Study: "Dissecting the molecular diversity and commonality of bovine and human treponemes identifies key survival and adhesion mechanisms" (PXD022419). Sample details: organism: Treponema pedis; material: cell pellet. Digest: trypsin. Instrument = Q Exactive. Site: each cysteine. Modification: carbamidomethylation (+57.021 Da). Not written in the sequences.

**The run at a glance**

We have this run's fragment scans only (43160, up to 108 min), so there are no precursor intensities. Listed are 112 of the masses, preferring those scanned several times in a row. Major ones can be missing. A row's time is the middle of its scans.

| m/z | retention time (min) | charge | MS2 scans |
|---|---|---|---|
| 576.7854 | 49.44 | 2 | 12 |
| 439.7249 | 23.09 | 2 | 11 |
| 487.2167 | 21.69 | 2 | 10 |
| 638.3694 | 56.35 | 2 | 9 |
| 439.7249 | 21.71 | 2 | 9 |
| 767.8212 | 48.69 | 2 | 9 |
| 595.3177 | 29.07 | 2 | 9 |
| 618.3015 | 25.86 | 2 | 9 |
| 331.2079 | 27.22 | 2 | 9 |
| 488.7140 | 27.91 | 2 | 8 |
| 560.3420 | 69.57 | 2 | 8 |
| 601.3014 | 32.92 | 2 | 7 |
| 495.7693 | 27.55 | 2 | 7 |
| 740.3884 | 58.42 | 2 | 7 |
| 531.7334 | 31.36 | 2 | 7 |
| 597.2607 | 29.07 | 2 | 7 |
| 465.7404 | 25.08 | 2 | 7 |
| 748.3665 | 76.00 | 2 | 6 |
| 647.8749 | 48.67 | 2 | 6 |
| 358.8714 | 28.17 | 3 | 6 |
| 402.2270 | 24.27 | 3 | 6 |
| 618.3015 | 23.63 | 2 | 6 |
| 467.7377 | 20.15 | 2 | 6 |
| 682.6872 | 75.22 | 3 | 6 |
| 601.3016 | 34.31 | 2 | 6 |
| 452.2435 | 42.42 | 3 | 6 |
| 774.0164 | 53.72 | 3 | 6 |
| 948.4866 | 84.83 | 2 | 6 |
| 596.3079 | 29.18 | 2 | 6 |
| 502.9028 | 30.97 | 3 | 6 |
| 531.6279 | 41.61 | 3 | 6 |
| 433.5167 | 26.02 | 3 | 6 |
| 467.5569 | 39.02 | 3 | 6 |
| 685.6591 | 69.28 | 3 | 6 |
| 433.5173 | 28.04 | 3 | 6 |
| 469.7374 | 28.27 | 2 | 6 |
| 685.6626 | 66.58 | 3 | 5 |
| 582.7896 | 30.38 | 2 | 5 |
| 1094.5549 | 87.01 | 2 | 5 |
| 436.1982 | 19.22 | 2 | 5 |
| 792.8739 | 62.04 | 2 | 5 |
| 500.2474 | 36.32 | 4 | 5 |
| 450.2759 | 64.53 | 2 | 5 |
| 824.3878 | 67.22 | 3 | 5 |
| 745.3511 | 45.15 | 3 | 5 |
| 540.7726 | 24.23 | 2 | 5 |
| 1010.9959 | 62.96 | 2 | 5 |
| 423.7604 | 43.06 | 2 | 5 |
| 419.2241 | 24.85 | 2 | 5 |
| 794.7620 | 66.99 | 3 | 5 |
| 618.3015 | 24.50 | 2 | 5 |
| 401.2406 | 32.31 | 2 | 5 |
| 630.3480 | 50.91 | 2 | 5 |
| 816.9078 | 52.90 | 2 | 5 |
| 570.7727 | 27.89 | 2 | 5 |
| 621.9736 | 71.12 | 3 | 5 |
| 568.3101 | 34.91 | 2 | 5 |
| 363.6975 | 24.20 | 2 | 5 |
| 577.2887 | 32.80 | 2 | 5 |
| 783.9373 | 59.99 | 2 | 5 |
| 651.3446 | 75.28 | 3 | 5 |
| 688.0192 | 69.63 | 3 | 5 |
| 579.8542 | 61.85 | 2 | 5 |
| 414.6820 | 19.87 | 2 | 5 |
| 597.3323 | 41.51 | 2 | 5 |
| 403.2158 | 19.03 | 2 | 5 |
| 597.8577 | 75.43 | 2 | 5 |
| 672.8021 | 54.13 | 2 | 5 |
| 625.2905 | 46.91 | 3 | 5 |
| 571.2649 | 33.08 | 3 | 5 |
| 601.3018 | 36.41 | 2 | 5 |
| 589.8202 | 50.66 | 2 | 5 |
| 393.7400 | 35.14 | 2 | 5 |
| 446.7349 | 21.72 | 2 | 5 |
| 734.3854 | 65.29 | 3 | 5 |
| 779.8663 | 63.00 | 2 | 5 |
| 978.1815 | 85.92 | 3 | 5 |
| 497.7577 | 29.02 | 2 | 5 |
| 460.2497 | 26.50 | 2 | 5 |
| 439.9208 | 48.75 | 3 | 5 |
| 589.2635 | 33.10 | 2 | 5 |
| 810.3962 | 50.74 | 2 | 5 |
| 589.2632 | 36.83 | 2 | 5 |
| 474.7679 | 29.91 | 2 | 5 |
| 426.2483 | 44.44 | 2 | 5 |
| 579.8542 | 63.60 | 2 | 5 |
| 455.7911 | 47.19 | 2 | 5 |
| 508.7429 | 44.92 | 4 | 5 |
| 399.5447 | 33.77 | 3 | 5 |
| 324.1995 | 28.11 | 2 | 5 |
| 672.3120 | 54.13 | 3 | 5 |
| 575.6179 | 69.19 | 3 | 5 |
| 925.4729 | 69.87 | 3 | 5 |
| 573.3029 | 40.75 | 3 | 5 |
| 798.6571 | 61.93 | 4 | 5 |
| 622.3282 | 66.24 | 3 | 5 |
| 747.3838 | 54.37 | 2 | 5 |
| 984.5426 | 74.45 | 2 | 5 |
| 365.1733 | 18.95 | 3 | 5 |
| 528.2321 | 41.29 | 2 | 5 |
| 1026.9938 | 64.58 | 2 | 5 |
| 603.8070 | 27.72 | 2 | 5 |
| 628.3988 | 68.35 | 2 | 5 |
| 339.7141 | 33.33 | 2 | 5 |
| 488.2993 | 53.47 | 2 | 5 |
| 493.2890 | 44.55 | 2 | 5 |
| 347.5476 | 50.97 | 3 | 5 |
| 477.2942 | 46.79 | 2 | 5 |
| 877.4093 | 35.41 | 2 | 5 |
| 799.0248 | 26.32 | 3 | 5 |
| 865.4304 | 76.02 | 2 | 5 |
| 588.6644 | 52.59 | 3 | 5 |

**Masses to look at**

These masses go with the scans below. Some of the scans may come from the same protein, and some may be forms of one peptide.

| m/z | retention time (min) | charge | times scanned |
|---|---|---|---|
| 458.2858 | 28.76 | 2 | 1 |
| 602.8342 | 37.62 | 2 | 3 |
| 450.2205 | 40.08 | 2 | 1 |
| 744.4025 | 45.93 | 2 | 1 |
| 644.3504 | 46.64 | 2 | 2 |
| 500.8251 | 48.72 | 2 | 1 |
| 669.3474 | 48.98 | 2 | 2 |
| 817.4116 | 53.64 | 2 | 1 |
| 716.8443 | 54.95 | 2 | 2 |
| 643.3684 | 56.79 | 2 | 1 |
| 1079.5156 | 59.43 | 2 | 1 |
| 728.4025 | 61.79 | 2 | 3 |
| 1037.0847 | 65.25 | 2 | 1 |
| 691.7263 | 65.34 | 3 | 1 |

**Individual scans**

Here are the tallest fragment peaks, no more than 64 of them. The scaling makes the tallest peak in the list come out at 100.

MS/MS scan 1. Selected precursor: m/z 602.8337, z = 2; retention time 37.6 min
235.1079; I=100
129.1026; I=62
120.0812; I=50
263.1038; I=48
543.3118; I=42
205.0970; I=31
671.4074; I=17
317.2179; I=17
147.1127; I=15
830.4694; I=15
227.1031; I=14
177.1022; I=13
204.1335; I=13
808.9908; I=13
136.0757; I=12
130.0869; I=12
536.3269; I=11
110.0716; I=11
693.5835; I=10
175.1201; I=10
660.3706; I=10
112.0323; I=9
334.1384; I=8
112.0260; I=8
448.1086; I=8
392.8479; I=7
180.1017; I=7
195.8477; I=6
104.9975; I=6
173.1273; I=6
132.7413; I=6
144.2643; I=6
Suggested sequence: DFASIKPEIGK
Certainty: 99%
From: Pyrophosphate--fructose 6-phosphate 1-phosphotransferase (pfp, S5ZR87, Treponema pedis)
Assigned peaks: 147.11 [y1+], 204.13 [y2+], 317.22 [y3+], 543.31 [y5+], 671.41 [y6+], 263.10 [b2+], 334.14 [b3+], 129.10 [y1-H2O+], 130.09 [y1-NH3+], 235.11 [a2+], 227.10 [int. PE], 120.08 [immonium F]

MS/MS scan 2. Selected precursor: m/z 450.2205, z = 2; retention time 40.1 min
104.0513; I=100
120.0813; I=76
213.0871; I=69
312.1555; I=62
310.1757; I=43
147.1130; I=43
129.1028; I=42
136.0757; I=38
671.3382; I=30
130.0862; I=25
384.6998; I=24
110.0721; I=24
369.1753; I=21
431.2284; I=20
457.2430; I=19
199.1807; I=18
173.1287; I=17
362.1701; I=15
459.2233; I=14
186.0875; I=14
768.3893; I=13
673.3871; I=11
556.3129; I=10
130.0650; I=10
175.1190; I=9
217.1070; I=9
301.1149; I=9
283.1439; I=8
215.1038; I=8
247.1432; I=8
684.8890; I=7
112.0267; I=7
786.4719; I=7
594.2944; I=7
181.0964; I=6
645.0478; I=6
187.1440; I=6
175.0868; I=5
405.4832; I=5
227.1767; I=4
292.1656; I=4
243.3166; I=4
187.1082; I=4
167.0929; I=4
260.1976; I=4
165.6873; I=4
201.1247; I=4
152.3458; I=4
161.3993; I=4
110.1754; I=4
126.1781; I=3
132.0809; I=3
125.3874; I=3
Suggested sequence: MPDVFYK
Certainty: 98%
From: Pyrophosphate--fructose 6-phosphate 1-phosphotransferase (pfp, S5ZR87, Treponema pedis)
Assigned peaks: 147.11 [y1+], 310.18 [y2+], 457.24 [y3+], 556.31 [y4+], 671.34 [y5+], 768.39 [y6+], 384.70 [y6++], 129.10 [y1-H2O+], 130.09 [y1-NH3+], 292.17 [y2-H2O+], 187.11 [int. DV-CO], 213.09 [int. PD], 215.10 [int. DV], 247.14 [int. VF], 312.16 [int. PDV], 362.17 [int. DVF], 459.22 [int. PDVF], 104.05 [immonium M], 120.08 [immonium F], 136.08 [immonium Y]

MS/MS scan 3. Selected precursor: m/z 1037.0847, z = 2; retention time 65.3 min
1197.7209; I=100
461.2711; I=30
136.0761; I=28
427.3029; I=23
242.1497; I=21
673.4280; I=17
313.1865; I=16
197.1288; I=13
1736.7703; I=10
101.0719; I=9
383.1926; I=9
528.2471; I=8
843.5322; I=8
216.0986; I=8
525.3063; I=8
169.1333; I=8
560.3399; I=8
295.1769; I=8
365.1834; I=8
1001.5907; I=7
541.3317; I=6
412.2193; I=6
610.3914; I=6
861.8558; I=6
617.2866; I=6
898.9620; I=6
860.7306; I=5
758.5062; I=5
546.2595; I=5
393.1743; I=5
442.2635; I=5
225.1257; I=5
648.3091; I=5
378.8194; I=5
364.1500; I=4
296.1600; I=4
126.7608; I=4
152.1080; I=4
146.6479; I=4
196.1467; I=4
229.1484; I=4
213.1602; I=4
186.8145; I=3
Suggested sequence: QLASYAELPVSAGLLVSQVK
Certainty: 90%
From: Trypsin domain/PDZ (htrA-1, S5ZVP4, Treponema pedis)
Assigned peaks: 461.27 [y4+], 560.34 [y5+], 673.43 [y6+], 843.53 [y8+], 1001.59 [y10+], 1197.72 [y12+], 242.15 [b2+], 313.19 [b3+], 225.13 [b2-NH3+], 295.18 [b3-H2O+], 296.16 [b3-NH3+], 383.19 [b4-NH3+], 546.26 [b5-NH3+], 617.29 [b6-NH3+], 101.07 [a1+], 169.13 [int. PV-CO], 197.13 [int. PV], 213.16 [int. LV], 216.10 [int. SQ], 364.15 [int. YAE], 393.17 [int. ASYA], 412.22 [int. PVSAG], 525.31 [int. PVSAGL], 136.08 [immonium Y]

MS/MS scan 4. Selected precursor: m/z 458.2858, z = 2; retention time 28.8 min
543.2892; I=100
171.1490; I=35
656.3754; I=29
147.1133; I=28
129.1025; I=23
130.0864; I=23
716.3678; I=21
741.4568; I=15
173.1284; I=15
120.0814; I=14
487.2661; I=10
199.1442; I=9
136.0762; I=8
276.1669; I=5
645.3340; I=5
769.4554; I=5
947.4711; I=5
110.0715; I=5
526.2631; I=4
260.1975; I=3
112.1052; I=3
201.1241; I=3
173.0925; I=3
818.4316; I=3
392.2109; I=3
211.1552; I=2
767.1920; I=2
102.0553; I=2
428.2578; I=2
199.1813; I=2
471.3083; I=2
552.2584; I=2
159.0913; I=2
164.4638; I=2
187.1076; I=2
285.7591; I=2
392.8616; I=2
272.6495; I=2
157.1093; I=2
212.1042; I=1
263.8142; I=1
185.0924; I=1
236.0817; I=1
Suggested sequence: RVTADILK
Certainty: 70%
Runners-up: other (30%)
From: Trypsin domain/PDZ (htrA-1, S5ZVP4, Treponema pedis), if the peptide is right
Assigned peaks: 147.11 [y1+], 260.20 [y2+], 428.26 [b4+], 543.29 [b5+], 656.38 [b6+], 769.46 [b7+], 129.10 [y1-H2O+], 130.09 [y1-NH3+], 741.46 [y7-H2O+], 526.26 [b5-NH3+], 173.09 [int. TA], 173.13 [int. VT-CO], 201.12 [int. VT]

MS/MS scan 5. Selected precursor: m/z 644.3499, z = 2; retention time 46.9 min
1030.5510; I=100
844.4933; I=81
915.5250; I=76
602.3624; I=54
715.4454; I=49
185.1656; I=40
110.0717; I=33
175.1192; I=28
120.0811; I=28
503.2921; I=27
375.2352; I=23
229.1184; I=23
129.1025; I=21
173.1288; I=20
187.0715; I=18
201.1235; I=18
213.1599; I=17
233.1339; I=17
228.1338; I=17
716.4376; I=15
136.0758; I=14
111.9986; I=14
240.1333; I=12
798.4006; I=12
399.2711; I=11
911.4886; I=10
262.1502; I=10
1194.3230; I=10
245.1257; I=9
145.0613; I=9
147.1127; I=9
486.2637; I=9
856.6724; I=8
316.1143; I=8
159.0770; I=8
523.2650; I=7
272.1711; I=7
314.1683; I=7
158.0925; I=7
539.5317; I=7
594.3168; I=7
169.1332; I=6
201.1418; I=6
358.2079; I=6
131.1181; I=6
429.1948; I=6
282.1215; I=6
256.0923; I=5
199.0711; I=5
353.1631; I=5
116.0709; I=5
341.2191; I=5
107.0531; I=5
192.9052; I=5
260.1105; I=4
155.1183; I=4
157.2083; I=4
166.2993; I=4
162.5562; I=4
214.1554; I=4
Suggested sequence: GSIDAELVQISR
Certainty: 99%
From: Trypsin domain/PDZ (htrA-1, S5ZVP4, Treponema pedis)
Assigned peaks: 175.12 [y1+], 262.15 [y2+], 375.24 [y3+], 503.29 [y4+], 602.36 [y5+], 715.45 [y6+], 844.49 [y7+], 915.53 [y8+], 1030.55 [y9+], 145.06 [b2+], 158.09 [y1-NH3+], 245.13 [y2-NH3+], 358.21 [y3-NH3+], 486.26 [y4-NH3+], 240.13 [b3-H2O+], 159.08 [int. DA-CO], 173.13 [int. SI-CO], 185.17 [int. LV-CO], 187.07 [int. DA], 201.12 [int. SI], 213.16 [int. LV], 228.13 [int. VQ], 229.12 [int. ID], 314.17 [int. AEL], 316.11 [int. DAE], 341.22 [int. LVQ], 429.19 [int. IDAE]

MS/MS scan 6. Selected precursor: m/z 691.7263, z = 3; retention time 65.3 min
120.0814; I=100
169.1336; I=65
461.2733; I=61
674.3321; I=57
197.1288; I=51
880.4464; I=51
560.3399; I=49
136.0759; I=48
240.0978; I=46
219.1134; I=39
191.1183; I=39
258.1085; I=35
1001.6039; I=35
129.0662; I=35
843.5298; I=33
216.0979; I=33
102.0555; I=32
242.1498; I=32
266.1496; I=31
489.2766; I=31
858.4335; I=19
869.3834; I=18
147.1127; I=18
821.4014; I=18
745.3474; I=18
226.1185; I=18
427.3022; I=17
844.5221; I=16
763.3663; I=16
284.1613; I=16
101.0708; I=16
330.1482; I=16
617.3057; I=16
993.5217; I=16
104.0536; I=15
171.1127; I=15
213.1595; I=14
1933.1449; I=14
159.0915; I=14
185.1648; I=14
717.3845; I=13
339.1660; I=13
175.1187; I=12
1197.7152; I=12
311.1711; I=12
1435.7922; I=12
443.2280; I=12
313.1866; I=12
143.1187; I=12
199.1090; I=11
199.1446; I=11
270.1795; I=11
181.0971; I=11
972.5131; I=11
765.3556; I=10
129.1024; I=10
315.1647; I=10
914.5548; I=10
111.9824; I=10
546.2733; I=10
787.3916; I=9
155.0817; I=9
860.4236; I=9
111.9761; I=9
Same neutral mass as scan 3, in a different charge state and at about the same time. Recurring here: that scan's b2+, b3+, y4+, y5+, y8+, y10+ and y12+.
Suggested sequence: QLASYAELPVSAGLLVSQVK
Certainty: 99%
From: Trypsin domain/PDZ (htrA-1, S5ZVP4, Treponema pedis)
Assigned peaks: 147.11 [y1+], 461.27 [y4+], 560.34 [y5+], 843.53 [y8+], 914.55 [y9+], 1001.60 [y10+], 1197.72 [y12+], 242.15 [b2+], 313.19 [b3+], 763.37 [b7+], 129.10 [y1-H2O+], 745.35 [b7-H2O+], 858.43 [b8-H2O+], 101.07 [a1+], 216.10 [int. SAG], 266.15 [int. PVS-H2O], 284.16 [int. PVS], 315.16 [int. VSQ], 102.06 [immonium E], 136.08 [immonium Y]

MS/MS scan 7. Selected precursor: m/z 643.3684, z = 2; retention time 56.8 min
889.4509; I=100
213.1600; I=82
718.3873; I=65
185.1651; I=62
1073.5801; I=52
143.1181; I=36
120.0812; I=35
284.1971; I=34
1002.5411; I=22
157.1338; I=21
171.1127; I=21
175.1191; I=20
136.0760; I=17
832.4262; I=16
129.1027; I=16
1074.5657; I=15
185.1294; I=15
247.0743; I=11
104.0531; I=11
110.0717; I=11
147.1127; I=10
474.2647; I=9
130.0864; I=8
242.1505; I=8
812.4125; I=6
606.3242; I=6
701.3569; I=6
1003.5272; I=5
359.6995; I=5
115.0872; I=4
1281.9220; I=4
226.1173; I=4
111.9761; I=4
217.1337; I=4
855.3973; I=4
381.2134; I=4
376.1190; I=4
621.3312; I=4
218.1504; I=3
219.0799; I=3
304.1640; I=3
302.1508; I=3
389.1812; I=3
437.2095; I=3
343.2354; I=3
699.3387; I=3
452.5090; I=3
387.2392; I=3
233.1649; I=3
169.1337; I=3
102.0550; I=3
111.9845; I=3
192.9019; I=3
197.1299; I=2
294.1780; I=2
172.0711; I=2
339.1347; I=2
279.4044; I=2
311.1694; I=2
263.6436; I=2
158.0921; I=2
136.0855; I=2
Suggested sequence: VLAIGNPFGLER
Certainty: 95%
From: Trypsin domain/PDZ (htrA-1, S5ZVP4, Treponema pedis)
Assigned peaks: 175.12 [y1+], 304.16 [y2+], 474.26 [y4+], 621.33 [y5+], 718.39 [y6+], 359.70 [y6++], 832.43 [y7+], 889.45 [y8+], 1002.54 [y9+], 1073.58 [y10+], 213.16 [b2+], 284.20 [b3+], 158.09 [y1-NH3+], 701.36 [y6-NH3+], 185.17 [a2+], 143.12 [int. IG-CO], 157.13 [int. LA-CO], 171.11 [int. IG], 172.07 [int. GN], 185.13 [int. LA], 242.15 [int. AIG], 302.15 [int. PFG], 102.06 [immonium E], 120.08 [immonium F]

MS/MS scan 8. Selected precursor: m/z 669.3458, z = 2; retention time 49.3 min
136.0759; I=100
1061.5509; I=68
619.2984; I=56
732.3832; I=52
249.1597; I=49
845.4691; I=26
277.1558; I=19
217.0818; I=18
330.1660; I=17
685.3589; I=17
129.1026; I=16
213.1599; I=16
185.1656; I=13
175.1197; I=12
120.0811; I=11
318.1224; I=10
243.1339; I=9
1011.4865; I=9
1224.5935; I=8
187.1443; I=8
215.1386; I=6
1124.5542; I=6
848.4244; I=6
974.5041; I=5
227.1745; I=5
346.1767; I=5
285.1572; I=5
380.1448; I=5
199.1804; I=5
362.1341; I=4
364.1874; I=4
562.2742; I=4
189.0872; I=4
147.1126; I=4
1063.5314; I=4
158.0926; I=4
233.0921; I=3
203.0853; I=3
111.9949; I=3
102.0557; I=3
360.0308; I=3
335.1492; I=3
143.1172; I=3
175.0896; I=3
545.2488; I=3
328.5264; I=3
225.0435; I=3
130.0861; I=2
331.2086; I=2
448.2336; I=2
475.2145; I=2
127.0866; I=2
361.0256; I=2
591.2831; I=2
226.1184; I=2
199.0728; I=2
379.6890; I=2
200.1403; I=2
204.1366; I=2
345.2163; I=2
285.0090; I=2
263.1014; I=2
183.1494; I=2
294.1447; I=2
Suggested sequence: LYSELIGNICR
Certainty: 90%
From: Pyrophosphate--fructose 6-phosphate 1-phosphotransferase (pfp, S5ZR87, Treponema pedis)
Assigned peaks: 175.12 [y1+], 335.15 [y2+], 448.23 [y3+], 562.27 [y4+], 619.30 [y5+], 732.38 [y6+], 845.47 [y7+], 974.50 [y8+], 1061.55 [y9+], 1224.59 [y10+], 277.16 [b2+], 364.19 [b3+], 158.09 [y1-NH3+], 318.12 [y2-NH3+], 545.25 [y4-NH3+], 346.18 [b3-H2O+], 475.21 [b4-H2O+], 249.16 [a2+], 189.09 [int. SE-CO], 199.07 [int. SE-H2O], 199.18 [int. LI-CO], 215.14 [int. EL-CO], 217.08 [int. SE], 227.17 [int. LI], 243.13 [int. EL], 285.16 [int. IGN], 330.17 [int. SEL], 362.13 [int. YSE-H2O], 380.14 [int. YSE], 102.06 [immonium E], 136.08 [immonium Y]
Apparently also in the isolation window: LVIYYPQEVGR/2 at m/z 668.87, with 213.16 [b2+], 331.21 [y3+], 685.36 [y6+], 848.42 [y7+], 1011.49 [y8+]

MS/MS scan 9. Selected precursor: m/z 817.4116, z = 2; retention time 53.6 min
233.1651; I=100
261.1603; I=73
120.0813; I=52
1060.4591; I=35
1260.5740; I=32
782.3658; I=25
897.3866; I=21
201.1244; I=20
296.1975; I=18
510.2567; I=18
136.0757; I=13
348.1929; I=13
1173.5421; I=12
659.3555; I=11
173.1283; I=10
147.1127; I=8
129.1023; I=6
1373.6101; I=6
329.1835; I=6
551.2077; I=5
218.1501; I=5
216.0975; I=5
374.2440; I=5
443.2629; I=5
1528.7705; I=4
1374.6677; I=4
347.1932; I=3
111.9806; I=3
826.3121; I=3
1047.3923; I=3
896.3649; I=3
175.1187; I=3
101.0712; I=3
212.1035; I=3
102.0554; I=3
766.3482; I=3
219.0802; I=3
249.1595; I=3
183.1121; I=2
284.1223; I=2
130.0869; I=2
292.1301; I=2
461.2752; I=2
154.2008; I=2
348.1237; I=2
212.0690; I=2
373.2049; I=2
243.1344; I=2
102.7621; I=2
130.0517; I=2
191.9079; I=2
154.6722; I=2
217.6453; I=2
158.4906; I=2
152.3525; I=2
Suggested sequence: IFISLYDGSQYEAK
Certainty: 99%
From: Trypsin domain/PDZ (htrA-1, S5ZVP4, Treponema pedis)
Assigned peaks: 147.11 [y1+], 218.15 [y2+], 347.19 [y3+], 510.26 [y4+], 782.37 [y7+], 897.39 [y8+], 1060.46 [y9+], 1173.54 [y10+], 1260.57 [y11+], 261.16 [b2+], 374.24 [b3+], 461.28 [b4+], 129.10 [y1-H2O+], 130.09 [y1-NH3+], 201.12 [y2-NH3+], 329.18 [y3-H2O+], 443.26 [b4-H2O+], 233.17 [a2+], 216.10 [int. SQ], 292.13 [int. QY], 348.19 [int. FIS], 101.07 [immonium Q], 102.06 [immonium E], 120.08 [immonium F], 136.08 [immonium Y]

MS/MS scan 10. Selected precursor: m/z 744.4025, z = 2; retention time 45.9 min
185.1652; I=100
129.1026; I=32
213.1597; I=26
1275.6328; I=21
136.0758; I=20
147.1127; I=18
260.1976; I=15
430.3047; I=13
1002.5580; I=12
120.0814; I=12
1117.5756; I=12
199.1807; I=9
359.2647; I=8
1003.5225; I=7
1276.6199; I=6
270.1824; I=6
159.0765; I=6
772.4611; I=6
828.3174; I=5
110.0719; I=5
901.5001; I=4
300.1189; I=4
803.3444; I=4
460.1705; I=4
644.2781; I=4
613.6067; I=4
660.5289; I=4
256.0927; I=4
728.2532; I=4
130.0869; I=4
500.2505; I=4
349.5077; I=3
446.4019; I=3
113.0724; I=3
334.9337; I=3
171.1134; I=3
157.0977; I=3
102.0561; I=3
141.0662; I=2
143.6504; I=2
Suggested sequence: IVGTDTENDLAVLK
Certainty: 99%
From: Trypsin domain/PDZ (htrA-1, S5ZVP4, Treponema pedis)
Assigned peaks: 147.11 [y1+], 260.20 [y2+], 359.26 [y3+], 430.30 [y4+], 772.46 [y7+], 901.50 [y8+], 1002.56 [y9+], 1117.58 [y10+], 1275.63 [y12+], 213.16 [b2+], 270.18 [b3+], 129.10 [y1-H2O+], 130.09 [y1-NH3+], 185.17 [a2+], 141.07 [int. GT-H2O], 157.10 [int. VG], 159.08 [int. GT], 171.11 [int. AV], 460.17 [int. DTEN], 102.06 [immonium E]

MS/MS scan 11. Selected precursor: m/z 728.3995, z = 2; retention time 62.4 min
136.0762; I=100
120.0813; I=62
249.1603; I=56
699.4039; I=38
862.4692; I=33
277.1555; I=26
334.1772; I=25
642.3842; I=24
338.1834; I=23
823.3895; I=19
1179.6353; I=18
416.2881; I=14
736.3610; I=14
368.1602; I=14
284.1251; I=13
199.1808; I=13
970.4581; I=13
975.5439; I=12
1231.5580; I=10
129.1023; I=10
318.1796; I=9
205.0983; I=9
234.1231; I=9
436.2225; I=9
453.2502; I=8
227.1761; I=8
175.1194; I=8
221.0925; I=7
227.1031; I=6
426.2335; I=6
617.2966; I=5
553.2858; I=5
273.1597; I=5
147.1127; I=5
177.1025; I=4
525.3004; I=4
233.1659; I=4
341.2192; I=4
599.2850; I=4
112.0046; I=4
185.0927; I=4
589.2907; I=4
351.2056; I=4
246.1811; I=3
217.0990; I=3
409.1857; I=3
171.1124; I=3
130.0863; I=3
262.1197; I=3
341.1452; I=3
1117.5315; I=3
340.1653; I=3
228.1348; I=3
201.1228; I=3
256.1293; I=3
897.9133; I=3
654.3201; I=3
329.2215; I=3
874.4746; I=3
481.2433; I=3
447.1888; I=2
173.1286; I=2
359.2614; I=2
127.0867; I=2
Suggested sequence: LYGFLYGPEGLVK
Certainty: 99%
From: Pyrophosphate--fructose 6-phosphate 1-phosphotransferase (pfp, S5ZR87, Treponema pedis)
Assigned peaks: 147.11 [y1+], 246.18 [y2+], 359.26 [y3+], 416.29 [y4+], 642.38 [y6+], 699.40 [y7+], 862.47 [y8+], 975.54 [y9+], 1179.64 [y11+], 277.16 [b2+], 334.18 [b3+], 481.24 [b4+], 129.10 [y1-H2O+], 130.09 [y1-NH3+], 249.16 [a2+], 453.25 [a4+], 171.11 [int. GL], 177.10 [int. GF-CO], 205.10 [int. GF], 221.09 [int. YG], 227.10 [int. PE], 284.13 [int. GPE], 318.18 [int. GFL], 341.15 [int. GPEG], 368.16 [int. YGF], 447.19 [int. YGPE], 120.08 [immonium F], 136.08 [immonium Y]
Apparently also in the isolation window: LLNFFSPVSDYR/2 at m/z 729.38, with 175.12 [y1+], 227.18 [b2+], 338.18 [y2+], 341.22 [b3+], 736.36 [y6+], 823.39 [y7+], 970.46 [y8+], 1117.53 [y9+]

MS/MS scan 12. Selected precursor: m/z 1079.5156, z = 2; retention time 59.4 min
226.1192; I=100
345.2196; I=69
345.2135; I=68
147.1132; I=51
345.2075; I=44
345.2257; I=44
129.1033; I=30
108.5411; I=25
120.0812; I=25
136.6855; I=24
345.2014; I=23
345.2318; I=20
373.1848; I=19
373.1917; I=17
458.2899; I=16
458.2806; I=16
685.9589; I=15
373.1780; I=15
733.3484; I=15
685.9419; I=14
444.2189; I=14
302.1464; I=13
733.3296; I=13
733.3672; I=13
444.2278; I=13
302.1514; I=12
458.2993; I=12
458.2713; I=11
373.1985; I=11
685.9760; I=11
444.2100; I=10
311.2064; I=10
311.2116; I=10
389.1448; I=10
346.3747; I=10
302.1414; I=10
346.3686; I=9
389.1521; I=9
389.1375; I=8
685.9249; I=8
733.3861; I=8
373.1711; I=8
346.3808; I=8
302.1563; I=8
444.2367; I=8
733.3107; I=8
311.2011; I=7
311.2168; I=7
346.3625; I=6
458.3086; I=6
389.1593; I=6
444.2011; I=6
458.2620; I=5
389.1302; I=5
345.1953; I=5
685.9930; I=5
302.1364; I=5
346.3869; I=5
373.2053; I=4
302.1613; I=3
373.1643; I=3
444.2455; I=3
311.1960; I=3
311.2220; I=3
Suggested sequence: FPGAIQYFGDSEVCEIPTK
Certainty: 90%
From: Pyrophosphate--fructose 6-phosphate 1-phosphotransferase (pfp, S5ZR87, Treponema pedis)
Assigned peaks: 147.11 [y1+], 345.21 [y3+], 458.30 [y4+], 302.15 [b3+], 373.18 [b4+], 129.10 [y1-H2O+], 345.20 [a4+], 120.08 [immonium F]

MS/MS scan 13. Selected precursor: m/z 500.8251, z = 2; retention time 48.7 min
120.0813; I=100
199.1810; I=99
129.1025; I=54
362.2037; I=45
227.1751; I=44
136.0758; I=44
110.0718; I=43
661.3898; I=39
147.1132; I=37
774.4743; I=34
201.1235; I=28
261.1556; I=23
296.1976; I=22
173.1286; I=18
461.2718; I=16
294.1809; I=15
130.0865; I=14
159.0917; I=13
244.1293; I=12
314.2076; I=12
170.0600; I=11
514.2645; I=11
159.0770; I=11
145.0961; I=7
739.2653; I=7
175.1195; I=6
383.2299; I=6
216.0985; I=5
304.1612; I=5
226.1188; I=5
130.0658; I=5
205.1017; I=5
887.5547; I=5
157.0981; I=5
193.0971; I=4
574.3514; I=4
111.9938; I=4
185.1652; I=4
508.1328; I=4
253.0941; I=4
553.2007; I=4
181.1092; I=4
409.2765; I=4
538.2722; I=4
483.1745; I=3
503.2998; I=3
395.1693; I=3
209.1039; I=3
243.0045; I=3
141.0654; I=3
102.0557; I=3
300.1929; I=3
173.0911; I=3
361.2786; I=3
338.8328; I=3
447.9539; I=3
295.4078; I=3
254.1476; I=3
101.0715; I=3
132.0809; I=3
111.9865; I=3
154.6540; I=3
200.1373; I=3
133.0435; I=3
Suggested sequence: LLISLVTNK
Certainty: 99%
From: Pyrophosphate--fructose 6-phosphate 1-phosphotransferase (pfp, S5ZR87, Treponema pedis)
Assigned peaks: 147.11 [y1+], 261.16 [y2+], 362.20 [y3+], 461.27 [y4+], 574.35 [y5+], 661.39 [y6+], 774.47 [y7+], 887.55 [y8+], 227.18 [b2+], 129.10 [y1-H2O+], 130.09 [y1-NH3+], 244.13 [y2-NH3+], 409.28 [b4-H2O+], 199.18 [a2+], 173.13 [int. IS-CO], 201.12 [int. IS], 216.10 [int. TN], 296.20 [int. LIS-H2O], 300.19 [int. SLV], 314.21 [int. LIS]

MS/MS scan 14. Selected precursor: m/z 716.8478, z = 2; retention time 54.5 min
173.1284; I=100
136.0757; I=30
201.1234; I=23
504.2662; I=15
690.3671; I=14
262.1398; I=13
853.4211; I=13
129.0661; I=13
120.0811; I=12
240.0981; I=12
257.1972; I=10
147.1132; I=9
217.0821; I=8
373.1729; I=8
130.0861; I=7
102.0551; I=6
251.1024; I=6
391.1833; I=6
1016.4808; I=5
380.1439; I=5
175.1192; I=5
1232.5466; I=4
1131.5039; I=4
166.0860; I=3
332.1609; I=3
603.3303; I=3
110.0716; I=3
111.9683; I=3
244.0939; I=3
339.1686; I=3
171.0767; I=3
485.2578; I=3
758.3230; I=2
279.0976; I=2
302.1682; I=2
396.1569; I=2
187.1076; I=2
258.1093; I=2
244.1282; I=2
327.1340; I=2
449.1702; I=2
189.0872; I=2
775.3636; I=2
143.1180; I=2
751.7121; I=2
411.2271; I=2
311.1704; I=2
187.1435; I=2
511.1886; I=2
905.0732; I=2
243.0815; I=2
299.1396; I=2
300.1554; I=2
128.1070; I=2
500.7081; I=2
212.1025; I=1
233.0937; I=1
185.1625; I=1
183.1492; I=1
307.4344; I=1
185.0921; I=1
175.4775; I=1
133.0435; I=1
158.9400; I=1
Suggested sequence: SLTDYYSVLEDK
Certainty: 99%
From: Trypsin domain/PDZ (htrA-1, S5ZVP4, Treponema pedis)
Assigned peaks: 147.11 [y1+], 262.14 [y2+], 391.18 [y3+], 504.27 [y4+], 603.33 [y5+], 690.37 [y6+], 853.42 [y7+], 1016.48 [y8+], 1131.50 [y9+], 1232.55 [y10+], 201.12 [b2+], 302.17 [b3+], 130.09 [y1-NH3+], 244.13 [y2-H2O+], 373.17 [y3-H2O+], 173.13 [a2+], 187.11 [int. SV], 189.09 [int. TD-CO], 217.08 [int. TD], 251.10 [int. YS], 279.10 [int. DY], 299.14 [int. YY-CO], 327.13 [int. YY], 380.14 [int. TDY], 102.06 [immonium E], 136.08 [immonium Y]

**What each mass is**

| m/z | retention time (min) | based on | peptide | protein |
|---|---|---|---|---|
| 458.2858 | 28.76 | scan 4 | RVTADILK (uncertain) | htrA-1, if the peptide is right |
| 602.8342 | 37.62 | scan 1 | DFASIKPEIGK | pfp |
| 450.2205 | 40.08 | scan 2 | MPDVFYK | pfp |
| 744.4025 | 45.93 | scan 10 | IVGTDTENDLAVLK | htrA-1 |
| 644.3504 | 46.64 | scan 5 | GSIDAELVQISR | htrA-1 |
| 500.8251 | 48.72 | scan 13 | LLISLVTNK | pfp |
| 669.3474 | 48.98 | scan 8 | LYSELIGNICR | pfp |
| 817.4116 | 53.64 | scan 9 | IFISLYDGSQYEAK | htrA-1 |
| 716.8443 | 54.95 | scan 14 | SLTDYYSVLEDK | htrA-1 |
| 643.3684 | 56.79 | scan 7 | VLAIGNPFGLER | htrA-1 |
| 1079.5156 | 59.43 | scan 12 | FPGAIQYFGDSEVCEIPTK | pfp |
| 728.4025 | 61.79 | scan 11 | LYGFLYGPEGLVK | pfp |
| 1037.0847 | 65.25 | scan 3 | QLASYAELPVSAGLLVSQVK | htrA-1 |
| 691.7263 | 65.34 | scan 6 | QLASYAELPVSAGLLVSQVK | htrA-1 |

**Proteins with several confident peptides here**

- Scans 1, 2, 8, 11, 12 and 13: 6 peptides of Pyrophosphate--fructose 6-phosphate 1-phosphotransferase (pfp, S5ZR87, Treponema pedis). These scans cover residues 17-34, 106-118, 225-235, 394-402 and 526-544 of its 563 residues.
- Scans 3, 5, 6, 7, 9, 10 and 14: 6 peptides of Trypsin domain/PDZ (htrA-1, S5ZVP4, Treponema pedis). These scans cover residues 145-172, 198-209, 299-330 and 375-386 of its 413 residues. Scan 4 may belong here too.